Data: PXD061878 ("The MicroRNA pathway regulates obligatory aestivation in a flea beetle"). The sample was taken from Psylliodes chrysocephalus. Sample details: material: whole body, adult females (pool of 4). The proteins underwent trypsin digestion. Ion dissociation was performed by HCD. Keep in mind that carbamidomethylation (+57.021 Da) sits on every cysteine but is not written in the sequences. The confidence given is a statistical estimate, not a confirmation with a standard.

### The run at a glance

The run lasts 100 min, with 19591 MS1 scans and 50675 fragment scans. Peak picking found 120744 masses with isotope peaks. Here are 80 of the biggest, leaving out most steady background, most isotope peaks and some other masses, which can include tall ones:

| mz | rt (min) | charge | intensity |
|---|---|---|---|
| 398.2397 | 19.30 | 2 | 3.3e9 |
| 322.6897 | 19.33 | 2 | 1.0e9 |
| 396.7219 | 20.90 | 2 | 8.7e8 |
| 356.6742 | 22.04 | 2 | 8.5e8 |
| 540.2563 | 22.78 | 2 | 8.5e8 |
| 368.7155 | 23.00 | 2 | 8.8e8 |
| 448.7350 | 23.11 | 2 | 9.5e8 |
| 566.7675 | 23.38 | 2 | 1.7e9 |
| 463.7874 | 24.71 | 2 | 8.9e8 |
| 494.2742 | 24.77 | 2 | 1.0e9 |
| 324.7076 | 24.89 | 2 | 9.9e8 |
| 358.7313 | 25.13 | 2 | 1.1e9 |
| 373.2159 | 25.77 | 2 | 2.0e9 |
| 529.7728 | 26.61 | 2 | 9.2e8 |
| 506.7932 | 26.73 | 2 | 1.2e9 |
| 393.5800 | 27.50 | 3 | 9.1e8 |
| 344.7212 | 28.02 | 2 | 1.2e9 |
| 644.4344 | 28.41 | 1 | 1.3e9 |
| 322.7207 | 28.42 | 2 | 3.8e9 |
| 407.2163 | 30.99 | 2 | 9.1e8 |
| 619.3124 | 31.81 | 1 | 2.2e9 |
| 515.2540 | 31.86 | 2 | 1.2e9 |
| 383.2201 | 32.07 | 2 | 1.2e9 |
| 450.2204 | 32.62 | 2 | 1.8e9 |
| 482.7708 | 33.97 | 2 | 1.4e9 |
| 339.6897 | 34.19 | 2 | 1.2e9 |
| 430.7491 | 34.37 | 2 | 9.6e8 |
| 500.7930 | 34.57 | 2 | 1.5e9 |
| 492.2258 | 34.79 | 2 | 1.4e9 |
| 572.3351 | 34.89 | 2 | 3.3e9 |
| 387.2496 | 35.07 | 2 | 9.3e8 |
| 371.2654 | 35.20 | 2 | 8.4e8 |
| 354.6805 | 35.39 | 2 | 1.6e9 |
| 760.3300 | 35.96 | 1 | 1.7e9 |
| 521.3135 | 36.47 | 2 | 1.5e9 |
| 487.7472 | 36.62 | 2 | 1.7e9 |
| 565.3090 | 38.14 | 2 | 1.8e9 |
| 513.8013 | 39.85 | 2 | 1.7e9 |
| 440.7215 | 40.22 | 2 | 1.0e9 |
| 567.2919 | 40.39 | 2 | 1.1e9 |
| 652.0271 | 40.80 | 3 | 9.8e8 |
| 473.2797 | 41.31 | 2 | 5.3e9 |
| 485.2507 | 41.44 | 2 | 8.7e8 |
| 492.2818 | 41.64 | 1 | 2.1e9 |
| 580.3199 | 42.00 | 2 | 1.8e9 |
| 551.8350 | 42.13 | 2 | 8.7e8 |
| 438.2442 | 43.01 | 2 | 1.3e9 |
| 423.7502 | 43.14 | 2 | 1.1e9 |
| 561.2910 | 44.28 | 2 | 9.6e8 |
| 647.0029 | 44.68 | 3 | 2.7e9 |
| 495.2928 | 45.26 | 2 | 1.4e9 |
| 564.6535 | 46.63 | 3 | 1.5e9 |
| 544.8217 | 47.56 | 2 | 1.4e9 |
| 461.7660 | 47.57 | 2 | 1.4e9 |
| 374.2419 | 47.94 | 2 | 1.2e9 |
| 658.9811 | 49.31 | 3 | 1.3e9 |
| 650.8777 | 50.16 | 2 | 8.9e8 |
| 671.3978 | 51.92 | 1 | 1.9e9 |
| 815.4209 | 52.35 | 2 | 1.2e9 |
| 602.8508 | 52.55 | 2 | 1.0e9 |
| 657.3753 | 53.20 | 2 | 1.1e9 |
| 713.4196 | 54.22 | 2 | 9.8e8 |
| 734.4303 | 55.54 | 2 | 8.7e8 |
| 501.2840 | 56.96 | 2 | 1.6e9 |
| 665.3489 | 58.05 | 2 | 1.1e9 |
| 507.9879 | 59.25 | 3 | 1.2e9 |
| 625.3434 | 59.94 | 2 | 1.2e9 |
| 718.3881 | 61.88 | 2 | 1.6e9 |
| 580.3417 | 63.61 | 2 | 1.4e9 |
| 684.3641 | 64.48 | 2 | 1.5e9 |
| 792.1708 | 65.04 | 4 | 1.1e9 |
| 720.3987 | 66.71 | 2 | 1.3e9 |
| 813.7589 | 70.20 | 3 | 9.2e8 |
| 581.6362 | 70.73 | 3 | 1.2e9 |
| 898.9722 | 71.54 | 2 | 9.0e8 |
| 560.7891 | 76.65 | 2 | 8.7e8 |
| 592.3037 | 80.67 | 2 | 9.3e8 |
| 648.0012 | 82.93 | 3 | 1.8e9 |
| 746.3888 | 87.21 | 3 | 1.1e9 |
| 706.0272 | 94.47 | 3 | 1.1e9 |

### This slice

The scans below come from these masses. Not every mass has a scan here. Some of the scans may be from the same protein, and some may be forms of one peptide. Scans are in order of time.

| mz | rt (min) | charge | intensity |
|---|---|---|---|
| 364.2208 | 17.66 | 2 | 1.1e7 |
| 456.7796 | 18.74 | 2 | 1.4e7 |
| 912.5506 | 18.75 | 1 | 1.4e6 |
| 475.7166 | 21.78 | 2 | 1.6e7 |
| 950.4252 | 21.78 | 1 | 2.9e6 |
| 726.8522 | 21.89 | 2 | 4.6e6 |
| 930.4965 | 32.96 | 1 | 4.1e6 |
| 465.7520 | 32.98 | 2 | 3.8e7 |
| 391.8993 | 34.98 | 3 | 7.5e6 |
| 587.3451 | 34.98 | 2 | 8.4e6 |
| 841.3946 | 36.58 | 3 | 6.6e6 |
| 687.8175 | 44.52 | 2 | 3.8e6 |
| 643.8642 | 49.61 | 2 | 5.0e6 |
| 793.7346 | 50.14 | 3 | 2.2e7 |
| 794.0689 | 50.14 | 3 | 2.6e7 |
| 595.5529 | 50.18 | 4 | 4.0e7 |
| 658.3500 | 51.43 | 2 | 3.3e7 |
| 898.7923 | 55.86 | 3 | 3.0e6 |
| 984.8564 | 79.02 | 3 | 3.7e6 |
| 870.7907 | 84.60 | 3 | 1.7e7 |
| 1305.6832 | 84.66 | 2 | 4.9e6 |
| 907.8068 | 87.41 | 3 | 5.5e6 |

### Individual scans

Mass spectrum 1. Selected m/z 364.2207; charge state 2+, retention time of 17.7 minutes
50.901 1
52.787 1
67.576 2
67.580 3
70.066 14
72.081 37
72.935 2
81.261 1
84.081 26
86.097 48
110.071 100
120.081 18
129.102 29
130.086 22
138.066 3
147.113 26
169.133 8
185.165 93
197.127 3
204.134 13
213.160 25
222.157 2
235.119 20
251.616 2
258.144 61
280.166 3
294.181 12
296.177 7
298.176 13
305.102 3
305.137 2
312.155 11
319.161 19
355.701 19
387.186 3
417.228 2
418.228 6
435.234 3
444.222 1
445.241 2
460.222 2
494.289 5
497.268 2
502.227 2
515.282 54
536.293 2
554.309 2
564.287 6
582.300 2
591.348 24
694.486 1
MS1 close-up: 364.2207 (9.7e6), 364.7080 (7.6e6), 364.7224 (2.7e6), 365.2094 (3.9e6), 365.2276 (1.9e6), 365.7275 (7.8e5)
Peak labels: 70.07 Imm-P, 72.08 Imm-V, 84.08 Imm-K-NH3, 86.10 Imm-L/I, 129.10 y1-H2O, 130.09 y1-NH3, 147.11 y1, 169.13 internal PV-CO, 185.17 a2, 197.13 internal PV, 204.13 y2, 213.16 b2, 258.14 y5(2+), 312.16 internal PVD, 319.16 y3, 418.23 y4, 497.27 y5-H2O, 515.28 y5
Top hit: VLPVDGK
Probability: 99%

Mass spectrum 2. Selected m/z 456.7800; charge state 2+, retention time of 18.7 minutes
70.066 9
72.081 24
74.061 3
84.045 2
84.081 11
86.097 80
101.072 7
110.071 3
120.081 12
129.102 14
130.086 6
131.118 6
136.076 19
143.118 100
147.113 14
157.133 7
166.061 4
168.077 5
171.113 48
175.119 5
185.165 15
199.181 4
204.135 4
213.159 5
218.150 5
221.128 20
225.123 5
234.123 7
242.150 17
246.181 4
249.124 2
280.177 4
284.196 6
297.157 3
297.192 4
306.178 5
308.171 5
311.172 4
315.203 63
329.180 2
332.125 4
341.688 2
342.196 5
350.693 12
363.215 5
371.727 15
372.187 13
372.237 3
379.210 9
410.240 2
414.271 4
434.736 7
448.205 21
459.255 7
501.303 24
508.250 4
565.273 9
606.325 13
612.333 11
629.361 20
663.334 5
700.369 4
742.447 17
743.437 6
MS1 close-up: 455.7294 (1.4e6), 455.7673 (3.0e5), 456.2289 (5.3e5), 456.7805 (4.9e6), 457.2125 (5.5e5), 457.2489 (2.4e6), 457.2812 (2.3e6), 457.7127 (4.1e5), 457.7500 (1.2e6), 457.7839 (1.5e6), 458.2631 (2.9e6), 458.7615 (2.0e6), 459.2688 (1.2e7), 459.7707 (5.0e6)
Peak labels: 70.07 Imm-P, 72.08 Imm-V, 84.05 Imm-Q-NH3, 84.08 Imm-K-NH3, 86.10 Imm-L/I, 101.07 Imm-Q, 129.10 y1-H2O, 130.09 y1-NH3, 143.12 a2, 147.11 y1, 171.11 b2, 185.17 internal VI-CO, 213.16 internal VI, 218.15 y2, 242.15 y5-H2O(2+), 284.20 b3, 297.19 y3-H2O, 306.18 y6-H2O(2+), 311.17 internal IQS-H2O, 315.20 y3, 329.18 internal IQS, 363.22 y7-NH3(2+), 371.73 y7(2+), 414.27 y4, 501.30 y5, 612.33 y6-NH3, 629.36 y6, 742.45 y7
Top hit: AVIQSVPAK
Probability: 99%

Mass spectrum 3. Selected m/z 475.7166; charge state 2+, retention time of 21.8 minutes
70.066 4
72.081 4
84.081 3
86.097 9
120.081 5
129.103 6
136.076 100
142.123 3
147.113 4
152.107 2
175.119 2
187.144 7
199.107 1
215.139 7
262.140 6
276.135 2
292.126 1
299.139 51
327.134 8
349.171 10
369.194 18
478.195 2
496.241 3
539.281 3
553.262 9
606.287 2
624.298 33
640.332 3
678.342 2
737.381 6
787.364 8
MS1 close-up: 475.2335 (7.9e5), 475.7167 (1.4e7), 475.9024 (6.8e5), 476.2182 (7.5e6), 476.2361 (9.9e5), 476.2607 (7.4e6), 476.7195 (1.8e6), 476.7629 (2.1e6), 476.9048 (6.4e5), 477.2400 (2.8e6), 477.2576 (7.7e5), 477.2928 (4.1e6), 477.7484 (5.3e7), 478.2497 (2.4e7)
Peak labels: 84.08 Imm-K-NH3, 120.08 Imm-F, 129.10 y1-H2O, 136.08 Imm-Y, 147.11 y1, 262.14 y2, 276.14 internal AGF, 299.14 a2, 327.13 b2, 349.17 y3, 496.24 y4, 553.26 y5, 606.29 y6-H2O, 624.30 y6, 787.36 y7
Top hit: YYAGFSDK
Probability: 99%

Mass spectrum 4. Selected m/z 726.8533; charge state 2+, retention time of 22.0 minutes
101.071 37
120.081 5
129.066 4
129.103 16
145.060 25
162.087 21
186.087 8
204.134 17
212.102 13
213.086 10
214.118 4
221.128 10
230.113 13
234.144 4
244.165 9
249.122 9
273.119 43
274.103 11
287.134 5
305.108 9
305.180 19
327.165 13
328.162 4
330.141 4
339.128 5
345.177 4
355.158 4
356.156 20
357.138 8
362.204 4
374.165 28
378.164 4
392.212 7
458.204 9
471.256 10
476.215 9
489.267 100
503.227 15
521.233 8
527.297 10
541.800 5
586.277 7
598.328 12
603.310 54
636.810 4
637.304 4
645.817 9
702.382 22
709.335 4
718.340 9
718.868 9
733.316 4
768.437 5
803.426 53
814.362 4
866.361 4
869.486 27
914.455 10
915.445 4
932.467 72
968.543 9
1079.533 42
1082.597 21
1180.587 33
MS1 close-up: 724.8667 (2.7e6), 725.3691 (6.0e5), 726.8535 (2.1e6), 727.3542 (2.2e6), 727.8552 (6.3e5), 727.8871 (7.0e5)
Peak labels: 101.07 Imm-Q, 120.08 Imm-F, 129.10 y1-H2O, 145.06 b2, 186.09 internal GQ, 204.13 y2, 212.10 internal NP, 214.12 internal VN, 221.13 internal TF-CO, 230.11 internal QT, 249.12 internal TF, 273.12 b3, 287.13 internal GQT, 305.18 y3, 356.16 b4-H2O, 357.14 b4-NH3, 374.17 b4, 378.16 internal TFE, 392.21 y4, 471.26 y5-H2O, 489.27 y5, 503.23 b5-H2O, 521.23 b5, 586.28 y6-NH3, 603.31 y6, 645.82 y12-H2O(2+), 702.38 y7, 718.34 prec-NH3(2+), 733.32 b7-H2O, 803.43 y8, 914.46 y9-H2O, 915.45 y9-NH3, 932.47 y9, 1079.53 y10, 1180.59 y11
Top hit: SGQTFETVNPSTGK
Probability: 99%

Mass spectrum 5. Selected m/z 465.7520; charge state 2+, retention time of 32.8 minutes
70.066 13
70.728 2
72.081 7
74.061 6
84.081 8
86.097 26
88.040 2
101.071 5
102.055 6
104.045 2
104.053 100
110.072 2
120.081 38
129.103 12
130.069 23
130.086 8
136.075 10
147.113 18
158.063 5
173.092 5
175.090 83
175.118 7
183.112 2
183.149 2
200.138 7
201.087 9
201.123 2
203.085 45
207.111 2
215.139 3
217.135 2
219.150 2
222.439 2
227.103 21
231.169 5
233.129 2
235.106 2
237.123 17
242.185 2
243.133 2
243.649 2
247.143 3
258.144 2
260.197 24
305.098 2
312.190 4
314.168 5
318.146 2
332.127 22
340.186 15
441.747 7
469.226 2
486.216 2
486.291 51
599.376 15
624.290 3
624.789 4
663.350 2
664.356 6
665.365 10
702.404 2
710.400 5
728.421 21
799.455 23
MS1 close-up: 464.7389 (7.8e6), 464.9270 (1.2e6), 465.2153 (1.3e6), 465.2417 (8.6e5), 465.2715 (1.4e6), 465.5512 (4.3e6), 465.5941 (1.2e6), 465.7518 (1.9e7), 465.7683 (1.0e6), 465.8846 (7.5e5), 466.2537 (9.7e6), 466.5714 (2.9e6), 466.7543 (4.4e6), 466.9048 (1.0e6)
Peak labels: 70.07 Imm-P, 84.08 Imm-K-NH3, 86.10 Imm-L/I, 102.06 Imm-E, 104.05 Imm-M, 129.10 y1-H2O, 130.09 y1-NH3, 147.11 y1, 173.09 internal AE-CO, 175.09 a2, 201.09 internal AE, 203.09 b2, 215.14 internal EL-CO, 227.10 internal PE, 242.19 y2-H2O, 243.13 internal EL, 243.65 y4(2+), 260.20 y2, 332.13 b3, 340.19 internal ELP, 469.23 internal ELPE, 486.29 y4, 599.38 y5, 728.42 y6, 799.46 y7
Top hit: MAELPEIK
Probability: 99%

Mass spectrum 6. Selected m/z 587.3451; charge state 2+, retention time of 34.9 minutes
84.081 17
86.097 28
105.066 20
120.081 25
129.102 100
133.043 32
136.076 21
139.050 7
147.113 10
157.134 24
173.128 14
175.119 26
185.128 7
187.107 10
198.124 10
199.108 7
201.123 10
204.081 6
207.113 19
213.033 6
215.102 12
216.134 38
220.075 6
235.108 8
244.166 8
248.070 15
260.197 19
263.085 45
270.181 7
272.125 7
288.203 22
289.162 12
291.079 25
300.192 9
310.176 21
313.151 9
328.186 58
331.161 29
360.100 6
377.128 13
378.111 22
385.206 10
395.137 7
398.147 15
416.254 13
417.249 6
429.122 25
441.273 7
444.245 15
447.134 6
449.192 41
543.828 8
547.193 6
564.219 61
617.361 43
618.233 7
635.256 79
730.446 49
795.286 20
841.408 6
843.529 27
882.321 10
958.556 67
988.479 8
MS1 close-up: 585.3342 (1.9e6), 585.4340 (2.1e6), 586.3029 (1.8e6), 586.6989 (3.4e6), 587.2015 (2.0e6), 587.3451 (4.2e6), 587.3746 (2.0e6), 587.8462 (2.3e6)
Peak labels: 84.08 Imm-K-NH3, 86.10 Imm-L/I, 175.12 y1, 198.12 b2-H2O, 199.11 b2-NH3, 216.13 b2, 288.20 y2, 313.15 b3-H2O, 331.16 b3, 417.25 y3, 444.25 b4, 543.83 y9(2+), 617.36 y5, 730.45 y6, 843.53 y7, 958.56 y8
Top hit: SKDILSIEIR
Probability: 99%

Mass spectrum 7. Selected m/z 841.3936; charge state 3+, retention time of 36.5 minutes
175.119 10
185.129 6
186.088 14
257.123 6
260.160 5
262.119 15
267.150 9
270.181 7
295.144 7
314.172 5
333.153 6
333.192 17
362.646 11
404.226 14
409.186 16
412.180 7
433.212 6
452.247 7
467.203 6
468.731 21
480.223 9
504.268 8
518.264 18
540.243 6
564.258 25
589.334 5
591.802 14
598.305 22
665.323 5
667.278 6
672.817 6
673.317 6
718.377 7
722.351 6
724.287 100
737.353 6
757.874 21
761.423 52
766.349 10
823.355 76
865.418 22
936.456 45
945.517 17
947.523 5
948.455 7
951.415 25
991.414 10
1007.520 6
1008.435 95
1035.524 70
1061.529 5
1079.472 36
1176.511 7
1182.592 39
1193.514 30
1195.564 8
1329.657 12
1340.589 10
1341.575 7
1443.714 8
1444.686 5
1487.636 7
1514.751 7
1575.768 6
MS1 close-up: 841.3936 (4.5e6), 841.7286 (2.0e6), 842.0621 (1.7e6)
Peak labels: 175.12 y1, 186.09 internal NA, 257.12 internal AGQ, 262.12 internal FN, 267.15 internal FF-CO, 270.18 b3, 295.14 internal FF, 333.15 internal FNA, 333.19 y3, 362.65 y6(2+), 404.23 y4, 409.19 internal FFN, 412.18 y7(2+), 433.21 b8(2+), 467.20 y8-H2O(2+), 468.73 b9(2+), 480.22 internal FFNA, 518.26 b10(2+), 540.24 y10(2+), 564.26 y5, 591.80 b11(2+), 722.35 b13(2+), 724.29 y6, 737.35 b7, 757.87 b14(2+), 823.36 y7, 865.42 b8, 936.46 b9, 951.42 y8, 991.41 y9-NH3, 1007.52 a10, 1008.44 y9, 1035.52 b10, 1079.47 y10, 1182.59 b11, 1193.51 y11, 1329.66 b12, 1340.59 y12, 1443.71 b13, 1487.64 y13, 1514.75 b14
Top hit: VAVENSHQAVFFNAGQVCCAGTR
Probability: 99%

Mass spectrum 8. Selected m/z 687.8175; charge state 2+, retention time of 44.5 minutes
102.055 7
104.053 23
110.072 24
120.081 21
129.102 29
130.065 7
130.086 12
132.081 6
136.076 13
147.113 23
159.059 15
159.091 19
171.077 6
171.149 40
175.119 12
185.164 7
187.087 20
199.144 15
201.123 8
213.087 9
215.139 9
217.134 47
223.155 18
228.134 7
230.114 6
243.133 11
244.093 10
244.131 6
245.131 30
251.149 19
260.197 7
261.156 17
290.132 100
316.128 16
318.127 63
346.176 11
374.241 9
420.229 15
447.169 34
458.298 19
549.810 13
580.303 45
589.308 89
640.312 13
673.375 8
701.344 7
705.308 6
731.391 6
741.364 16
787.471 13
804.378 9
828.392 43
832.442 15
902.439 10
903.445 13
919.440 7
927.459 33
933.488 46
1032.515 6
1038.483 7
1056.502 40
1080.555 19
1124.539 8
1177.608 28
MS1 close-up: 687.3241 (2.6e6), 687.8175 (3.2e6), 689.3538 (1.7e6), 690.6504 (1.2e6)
Peak labels: 102.06 Imm-E, 104.05 Imm-M, 129.10 y1-H2O, 130.09 y1-NH3, 136.08 Imm-Y, 147.11 y1, 159.09 Imm-W, 260.20 y2, 290.13 a2, 318.13 b2, 420.23 y3, 447.17 b3, 640.31 y5, 741.36 y6, 828.39 y7, 927.46 y8, 1038.48 y9-H2O, 1056.50 y9
Top hit: MWEVSTGYCIK picked at isotope +1
Probability: 99%

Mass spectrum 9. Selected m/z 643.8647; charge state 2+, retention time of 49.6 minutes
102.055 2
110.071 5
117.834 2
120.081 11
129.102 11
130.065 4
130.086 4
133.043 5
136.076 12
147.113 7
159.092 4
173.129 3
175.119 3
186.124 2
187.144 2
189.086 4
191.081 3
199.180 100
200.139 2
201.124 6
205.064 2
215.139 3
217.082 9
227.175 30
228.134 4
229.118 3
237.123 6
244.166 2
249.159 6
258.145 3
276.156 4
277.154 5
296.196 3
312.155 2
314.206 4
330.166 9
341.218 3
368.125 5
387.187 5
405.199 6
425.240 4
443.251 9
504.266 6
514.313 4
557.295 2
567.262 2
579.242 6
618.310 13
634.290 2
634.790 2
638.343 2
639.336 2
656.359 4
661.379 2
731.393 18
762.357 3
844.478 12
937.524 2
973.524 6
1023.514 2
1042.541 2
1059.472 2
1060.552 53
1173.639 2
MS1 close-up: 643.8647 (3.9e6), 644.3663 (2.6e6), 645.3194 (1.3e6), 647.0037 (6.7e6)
Peak labels: 102.06 Imm-E, 129.10 y1-H2O, 130.09 y1-NH3, 147.11 y1, 173.13 internal IS-CO, 189.09 internal SE-CO, 199.18 a2, 200.14 internal LN-CO, 201.12 internal IS, 217.08 internal SE, 227.18 b2, 228.13 internal LN, 229.12 internal VE, 258.15 y2-H2O, 276.16 y2, 296.20 b3-H2O, 312.16 internal ISE-H2O, 314.21 b3, 330.17 internal ISE, 341.22 internal ILN, 387.19 y3-H2O, 405.20 y3, 425.24 b4-H2O, 443.25 b4, 504.27 y4, 618.31 y5, 731.39 y6, 844.48 y7, 973.52 y8, 1042.54 y9-H2O, 1060.55 y9, 1173.64 y10
Top hit: LISEILNVEEK
Probability: 99%

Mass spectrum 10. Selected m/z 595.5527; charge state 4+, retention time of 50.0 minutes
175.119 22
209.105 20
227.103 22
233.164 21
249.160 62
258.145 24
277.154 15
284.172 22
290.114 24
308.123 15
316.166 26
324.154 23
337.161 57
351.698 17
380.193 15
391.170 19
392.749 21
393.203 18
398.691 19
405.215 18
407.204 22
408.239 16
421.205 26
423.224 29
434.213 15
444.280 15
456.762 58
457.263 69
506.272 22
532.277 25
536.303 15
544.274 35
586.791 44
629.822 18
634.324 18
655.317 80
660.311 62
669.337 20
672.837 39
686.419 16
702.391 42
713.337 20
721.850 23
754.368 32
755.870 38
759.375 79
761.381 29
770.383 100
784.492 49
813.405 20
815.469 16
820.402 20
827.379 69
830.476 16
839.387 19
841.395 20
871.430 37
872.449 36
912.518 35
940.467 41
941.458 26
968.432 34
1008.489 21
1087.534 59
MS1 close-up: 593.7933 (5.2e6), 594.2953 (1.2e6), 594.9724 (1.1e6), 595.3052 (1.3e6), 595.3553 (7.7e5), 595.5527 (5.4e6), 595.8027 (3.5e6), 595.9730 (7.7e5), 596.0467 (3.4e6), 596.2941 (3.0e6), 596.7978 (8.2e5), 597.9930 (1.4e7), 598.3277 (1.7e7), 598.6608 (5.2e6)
Peak labels: 209.11 b2, 258.15 internal SGI, 284.17 y2, 290.11 internal YSG-H2O, 308.12 internal YSG, 324.15 internal PPE, 337.16 b3, 380.19 b7(2+), 405.22 internal SGIF, 421.21 internal LYSG, 423.22 internal PPEV, 434.21 b4, 544.27 y8(2+), 660.31 b6, 672.84 y11(2+), 713.34 y5, 754.37 y12(2+), 759.38 b7, 827.38 y6, 872.45 b8, 940.47 y7, 1087.53 y8
Top hit: AHQPPEVLYSGIFINNEWHK
Probability: 99%
Likely interfering peptide: GREPSQWPSSIFHTTYPFSR (4+, m/z 595.79): 175.12 y1, 506.27 y4, 655.32 b6, 669.34 y5, 770.38 y6, 841.40 b7, 871.43 y7, 1008.49 y8

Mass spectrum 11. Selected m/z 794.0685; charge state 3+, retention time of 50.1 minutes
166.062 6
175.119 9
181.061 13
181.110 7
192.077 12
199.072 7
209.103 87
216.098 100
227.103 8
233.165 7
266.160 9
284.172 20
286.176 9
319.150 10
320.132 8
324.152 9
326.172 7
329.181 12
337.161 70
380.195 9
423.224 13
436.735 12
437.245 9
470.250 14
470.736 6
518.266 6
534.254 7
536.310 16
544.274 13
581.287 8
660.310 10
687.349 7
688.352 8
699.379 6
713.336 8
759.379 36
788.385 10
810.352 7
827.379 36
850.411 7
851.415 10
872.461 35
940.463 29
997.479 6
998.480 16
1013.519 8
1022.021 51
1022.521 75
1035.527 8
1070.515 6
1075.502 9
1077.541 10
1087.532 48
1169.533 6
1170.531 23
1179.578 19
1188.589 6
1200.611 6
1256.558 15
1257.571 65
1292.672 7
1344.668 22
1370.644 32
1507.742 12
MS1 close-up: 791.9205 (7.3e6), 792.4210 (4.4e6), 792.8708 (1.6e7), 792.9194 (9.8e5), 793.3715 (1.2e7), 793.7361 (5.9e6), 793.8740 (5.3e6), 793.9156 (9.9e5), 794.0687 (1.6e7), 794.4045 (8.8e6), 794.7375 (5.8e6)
Peak labels: 181.11 a2, 209.10 b2, 227.10 internal PE, 266.16 y2-H2O, 284.17 y2, 319.15 b3-H2O, 320.13 b3-NH3, 326.17 internal PEV, 337.16 b3, 380.20 b7(2+), 423.22 internal PPEV, 436.74 b8(2+), 470.25 y3, 470.74 y7(2+), 518.27 b9(2+), 536.31 internal PPEVL, 544.27 y8(2+), 581.29 y4-H2O, 660.31 b6, 713.34 y5, 759.38 b7, 810.35 y6-NH3, 827.38 y6, 872.46 b8, 940.46 y7, 1022.02 y17(2+), 1022.52 y17(2+) 13C, 1035.53 b9, 1070.52 y8-NH3, 1077.54 y18-NH3(2+), 1087.53 y8, 1179.58 b11, 1200.61 y9, 1292.67 b12, 1344.67 y11, 1507.74 y12
Top hit: AHQPPEVLYSGIFINNEWHK picked at isotope +1
Probability: 99%

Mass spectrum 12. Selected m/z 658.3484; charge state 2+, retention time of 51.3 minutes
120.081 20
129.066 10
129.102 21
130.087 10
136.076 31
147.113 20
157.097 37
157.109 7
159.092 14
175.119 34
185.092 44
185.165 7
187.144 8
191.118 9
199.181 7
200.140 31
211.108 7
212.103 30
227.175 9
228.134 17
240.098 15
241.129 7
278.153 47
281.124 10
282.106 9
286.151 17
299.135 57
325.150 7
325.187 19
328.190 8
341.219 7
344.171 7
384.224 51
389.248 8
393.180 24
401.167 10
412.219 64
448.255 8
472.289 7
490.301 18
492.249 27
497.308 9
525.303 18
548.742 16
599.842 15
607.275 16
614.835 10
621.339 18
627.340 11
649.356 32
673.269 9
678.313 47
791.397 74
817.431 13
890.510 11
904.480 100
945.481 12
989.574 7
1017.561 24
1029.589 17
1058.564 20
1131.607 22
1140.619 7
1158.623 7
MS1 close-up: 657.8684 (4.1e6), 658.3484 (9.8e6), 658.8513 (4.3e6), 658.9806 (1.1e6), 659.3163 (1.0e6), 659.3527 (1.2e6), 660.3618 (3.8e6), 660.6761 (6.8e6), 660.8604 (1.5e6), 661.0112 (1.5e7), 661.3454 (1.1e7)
Peak labels: 129.10 y1-H2O, 130.09 y1-NH3, 147.11 y1, 157.10 a2, 185.09 b2, 199.18 internal II-CO, 200.14 internal NI-CO, 212.10 internal PN, 227.18 internal II, 228.13 internal NI, 278.15 y2, 281.12 b3-H2O, 282.11 b3-NH3, 299.14 b3, 325.19 internal PNI, 341.22 internal NII, 384.22 a4, 393.18 y3, 401.17 internal ADVD, 412.22 b4, 492.25 y4, 497.31 a5, 525.30 b5, 607.28 y5, 614.84 y11(2+), 678.31 y6, 791.40 y7, 904.48 y8, 1017.56 y9, 1131.61 y10
Top hit: SPNIILADVDMK
Probability: 99%

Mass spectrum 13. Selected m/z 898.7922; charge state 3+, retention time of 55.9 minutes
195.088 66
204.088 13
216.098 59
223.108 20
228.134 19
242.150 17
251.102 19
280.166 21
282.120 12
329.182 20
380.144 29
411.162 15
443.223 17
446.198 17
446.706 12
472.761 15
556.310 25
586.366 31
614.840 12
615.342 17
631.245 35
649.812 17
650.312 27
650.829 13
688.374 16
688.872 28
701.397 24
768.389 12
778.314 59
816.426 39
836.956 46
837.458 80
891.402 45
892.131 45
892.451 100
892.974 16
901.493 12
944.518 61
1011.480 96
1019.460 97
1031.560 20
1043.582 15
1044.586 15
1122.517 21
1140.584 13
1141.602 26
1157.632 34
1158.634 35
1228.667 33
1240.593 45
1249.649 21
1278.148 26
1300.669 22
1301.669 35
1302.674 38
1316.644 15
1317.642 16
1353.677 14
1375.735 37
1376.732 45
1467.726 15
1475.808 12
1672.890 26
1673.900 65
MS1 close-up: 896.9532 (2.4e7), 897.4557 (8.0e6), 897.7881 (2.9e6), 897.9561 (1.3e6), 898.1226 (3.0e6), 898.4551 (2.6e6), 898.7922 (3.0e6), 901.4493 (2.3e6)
Peak labels: 195.09 b2, 228.13 internal NI, 242.15 internal LQ, 282.12 b3, 411.16 b4, 446.20 b8(2+), 472.76 y8(2+), 586.37 y5, 614.84 y11(2+), 615.34 y11(2+) 13C, 631.25 b6, 649.81 b12-H2O(2+), 650.31 b12-NH3(2+), 688.37 y12(2+), 688.87 y12(2+) 13C, 701.40 y6, 778.31 b7, 816.43 y7, 836.96 y15(2+), 837.46 y15(2+) 13C, 891.40 b8, 892.13 prec-NH3(3+), 944.52 y8, 1019.46 b9, 1043.58 y9, 1044.59 y9 13C, 1140.58 y10-NH3, 1157.63 y10, 1158.63 y10 13C, 1228.67 y11, 1316.64 b12, 1317.64 b12 13C, 1375.74 y12, 1376.73 y12 13C, 1672.89 y15, 1673.90 y15 13C
Top hit: HGSEGYFLQPTVFANVKDDNIIAR picked at isotope +3
Probability: 99%

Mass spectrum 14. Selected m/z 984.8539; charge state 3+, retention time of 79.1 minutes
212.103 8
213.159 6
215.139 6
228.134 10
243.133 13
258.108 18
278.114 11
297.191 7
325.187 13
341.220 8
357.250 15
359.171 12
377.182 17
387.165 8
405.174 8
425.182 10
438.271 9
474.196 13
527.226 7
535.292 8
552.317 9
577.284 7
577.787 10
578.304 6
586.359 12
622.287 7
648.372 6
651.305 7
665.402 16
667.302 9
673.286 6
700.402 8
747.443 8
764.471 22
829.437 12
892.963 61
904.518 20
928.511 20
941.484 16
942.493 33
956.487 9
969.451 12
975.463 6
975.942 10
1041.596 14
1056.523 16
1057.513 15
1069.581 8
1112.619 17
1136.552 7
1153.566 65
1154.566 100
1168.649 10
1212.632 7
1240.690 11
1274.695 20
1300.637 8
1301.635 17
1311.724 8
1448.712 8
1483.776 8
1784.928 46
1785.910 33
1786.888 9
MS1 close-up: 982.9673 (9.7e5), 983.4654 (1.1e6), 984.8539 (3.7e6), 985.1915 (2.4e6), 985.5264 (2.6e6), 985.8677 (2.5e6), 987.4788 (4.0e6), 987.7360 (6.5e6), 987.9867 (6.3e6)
Peak labels: 228.13 internal AGV, 258.11 b3, 325.19 internal PAGV, 341.22 internal LNI, 359.17 internal PGFG, 377.18 a4, 387.17 b4-H2O, 405.17 b4, 438.27 internal PAGVL, 474.20 internal PGFGD, 552.32 internal PAGVLN, 586.36 y5, 700.40 y6, 829.44 y7, 892.96 y18(2+), 928.51 y8, 942.49 y19(2+), 956.49 b10, 1041.60 y9, 1069.58 b11, 1112.62 y10, 1168.65 b12, 1240.69 y12, 1274.70 y26(2+), 1311.72 y13, 1483.78 y15, 1784.93 y18
Top hit: EAGFPAGVLNIVPGFGDAGAALVENPKVDK
Probability: 90%

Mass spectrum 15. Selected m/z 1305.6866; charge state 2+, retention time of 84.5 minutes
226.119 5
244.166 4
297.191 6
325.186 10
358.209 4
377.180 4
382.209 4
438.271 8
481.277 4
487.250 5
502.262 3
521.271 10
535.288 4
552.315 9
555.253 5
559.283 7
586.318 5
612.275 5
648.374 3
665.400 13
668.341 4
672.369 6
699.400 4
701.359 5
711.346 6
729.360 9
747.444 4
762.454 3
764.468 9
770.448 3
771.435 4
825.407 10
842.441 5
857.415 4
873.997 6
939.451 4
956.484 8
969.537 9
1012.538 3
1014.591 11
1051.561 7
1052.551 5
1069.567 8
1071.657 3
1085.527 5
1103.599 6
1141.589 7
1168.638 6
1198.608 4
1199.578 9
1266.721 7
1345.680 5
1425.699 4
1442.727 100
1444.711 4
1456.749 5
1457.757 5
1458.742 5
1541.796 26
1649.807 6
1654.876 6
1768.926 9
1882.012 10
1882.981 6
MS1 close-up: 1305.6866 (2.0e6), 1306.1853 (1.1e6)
Relative to scan 14, this peptide measures about 342.18 Da lighter. Shared peaks include scan 14's b10, b11 and b12. Shifted by that mass: that scan's y7 to 487.25 (y4 here), y8 to 586.32 (y5 here), y9 to 699.40 (y6 here), y10 to 770.45 (y7 here), y13 to 969.54 (y10 here).
Peak labels: 226.12 internal PAG, 244.17 y2, 325.19 internal PAGV, 358.21 y3, 438.27 internal PAGVL, 487.25 y4, 552.32 internal PAGVLN, 555.25 b6-H2O, 586.32 y5, 612.28 b7-H2O, 699.40 y6, 701.36 a8, 711.35 b8-H2O, 729.36 b8, 770.45 y7, 842.44 b9, 939.45 b10-NH3, 956.48 b10, 969.54 y10, 1051.56 b11-H2O, 1052.55 b11-NH3, 1069.57 b11, 1103.60 y23(2+), 1141.59 y12, 1168.64 b12, 1345.68 y14, 1425.70 y15-NH3, 1442.73 y15, 1541.80 y16, 1654.88 y17, 1768.93 y18, 1882.01 y19
Top hit: EAGFPAGVLNIVPGFGDAGAALVENPK
Probability: 98%

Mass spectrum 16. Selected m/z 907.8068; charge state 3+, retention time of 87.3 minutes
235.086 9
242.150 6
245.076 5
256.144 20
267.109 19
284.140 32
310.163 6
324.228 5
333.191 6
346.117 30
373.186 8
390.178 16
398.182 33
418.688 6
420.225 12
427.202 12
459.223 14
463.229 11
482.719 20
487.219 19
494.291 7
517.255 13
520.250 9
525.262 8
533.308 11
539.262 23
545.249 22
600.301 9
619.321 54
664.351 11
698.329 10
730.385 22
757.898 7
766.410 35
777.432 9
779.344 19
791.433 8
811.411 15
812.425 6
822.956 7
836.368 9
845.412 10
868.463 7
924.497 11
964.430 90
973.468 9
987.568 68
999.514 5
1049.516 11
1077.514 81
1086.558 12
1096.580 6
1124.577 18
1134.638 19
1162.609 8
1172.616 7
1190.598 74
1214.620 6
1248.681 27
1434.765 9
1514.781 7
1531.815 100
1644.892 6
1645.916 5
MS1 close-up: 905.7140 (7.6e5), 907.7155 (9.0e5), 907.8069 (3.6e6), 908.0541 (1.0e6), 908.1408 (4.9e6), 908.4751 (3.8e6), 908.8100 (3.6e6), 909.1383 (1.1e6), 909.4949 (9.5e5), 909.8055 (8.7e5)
Peak labels: 242.15 internal QI, 256.14 internal PW-CO, 267.11 b2, 284.14 internal PW, 310.16 b6(2+), 324.23 internal IIP, 333.19 y2, 346.12 internal CGQ, 390.18 b7(2+), 398.18 internal PWN, 418.69 b8(2+), 420.23 y3, 463.23 b4, 482.72 b9(2+), 494.29 y8(2+), 520.25 b5, 533.31 y4, 539.26 b10(2+), 545.25 internal PWNF, 619.32 b6, 664.35 y5, 757.90 y12-NH3(2+), 766.41 y12(2+), 777.43 y6, 779.34 b7, 822.96 y13(2+), 836.37 b8, 964.43 b9, 987.57 y8, 1049.52 a10, 1077.51 b10, 1134.64 y9, 1162.61 a11, 1190.60 b11, 1248.68 y10, 1434.77 y11, 1514.78 y12-NH3, 1531.82 y12, 1644.89 y13
Top hit: HEPVGVCGQIIPWNFPLLMLSWK
Probability: 99%

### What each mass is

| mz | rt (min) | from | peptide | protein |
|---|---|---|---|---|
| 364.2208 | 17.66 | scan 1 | VLPVDGK | Aldehyde dehydrogenase domain-containing protein (A0A9P0GKG8) |
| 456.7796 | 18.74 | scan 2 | AVIQSVPAK | Aldehyde dehydrogenase domain-containing protein (A0A9P0GKG8) |
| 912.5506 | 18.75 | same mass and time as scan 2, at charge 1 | AVIQSVPAK | Aldehyde dehydrogenase domain-containing protein (A0A9P0GKG8) |
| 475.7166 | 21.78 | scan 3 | YYAGFSDK | Aldehyde dehydrogenase domain-containing protein (A0A9P0GKG8) |
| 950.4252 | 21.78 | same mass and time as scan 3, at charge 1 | YYAGFSDK | Aldehyde dehydrogenase domain-containing protein (A0A9P0GKG8) |
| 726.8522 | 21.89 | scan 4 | SGQTFETVNPSTGK | Aldehyde dehydrogenase domain-containing protein (A0A9P0GKG8) |
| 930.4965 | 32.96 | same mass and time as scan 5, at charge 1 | MAELPEIK | Small ribosomal subunit protein uS7 domain-containing protein (A0A9P0CBT7) |
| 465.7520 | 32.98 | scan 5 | MAELPEIK | Small ribosomal subunit protein uS7 domain-containing protein (A0A9P0CBT7) |
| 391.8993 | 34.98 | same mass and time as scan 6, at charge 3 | SKDILSIEIR | Calcyclin-binding protein (A0A9P0CZI3) |
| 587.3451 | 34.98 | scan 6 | SKDILSIEIR | Calcyclin-binding protein (A0A9P0CZI3) |
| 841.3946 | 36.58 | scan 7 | VAVENSHQAVFFNAGQVCCAGTR | Aldehyde dehydrogenase domain-containing protein (A0A9P0GKG8) |
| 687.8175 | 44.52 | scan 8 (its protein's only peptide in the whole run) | MWEVSTGYCIK picked at isotope +1 | Lissencephaly-1 homolog (A0A9P0CI39) (rests on one peptide) |
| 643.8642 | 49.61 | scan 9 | LISEILNVEEK | Calcyclin-binding protein (A0A9P0CZI3) |
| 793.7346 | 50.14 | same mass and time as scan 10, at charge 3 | AHQPPEVLYSGIFINNEWHK | Aldehyde dehydrogenase domain-containing protein (A0A9P0GKG8) |
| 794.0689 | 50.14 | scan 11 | AHQPPEVLYSGIFINNEWHK picked at isotope +1 | Aldehyde dehydrogenase domain-containing protein (A0A9P0GKG8) |
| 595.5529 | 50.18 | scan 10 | AHQPPEVLYSGIFINNEWHK | Aldehyde dehydrogenase domain-containing protein (A0A9P0GKG8) |
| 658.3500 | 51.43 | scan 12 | SPNIILADVDMK | Aldehyde dehydrogenase domain-containing protein (A0A9P0GKG8) |
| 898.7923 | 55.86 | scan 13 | HGSEGYFLQPTVFANVKDDNIIAR picked at isotope +3 | Aldehyde dehydrogenase domain-containing protein (A0A9P0GKG8) |
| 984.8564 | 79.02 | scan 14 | EAGFPAGVLNIVPGFGDAGAALVENPKVDK | Aldehyde dehydrogenase domain-containing protein (A0A9P0GKG8) |
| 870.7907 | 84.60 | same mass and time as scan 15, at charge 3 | EAGFPAGVLNIVPGFGDAGAALVENPK | Aldehyde dehydrogenase domain-containing protein (A0A9P0GKG8) |
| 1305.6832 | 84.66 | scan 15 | EAGFPAGVLNIVPGFGDAGAALVENPK | Aldehyde dehydrogenase domain-containing protein (A0A9P0GKG8) |
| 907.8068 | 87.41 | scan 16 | HEPVGVCGQIIPWNFPLLMLSWK | Aldehyde dehydrogenase domain-containing protein (A0A9P0GKG8) |

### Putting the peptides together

- Scans 1, 2, 3, 4, 7, 10, 11, 12, 13, 14, 15 and 16: 11 peptides of Aldehyde dehydrogenase domain-containing protein (PSYICH_LOCUS13986, A0A9P0GKG8). These scans cover residues 25-44, 47-60, 144-151, 156-162, 169-191, 223-252, 285-319, 386-409 and 502-510 of its 512 residues.
- Scans 6 and 9: 2 peptides of Calcyclin-binding protein (PSYICH_LOCUS6473, A0A9P0CZI3). These scans cover residues 26-35 and 37-47 of its 231 residues.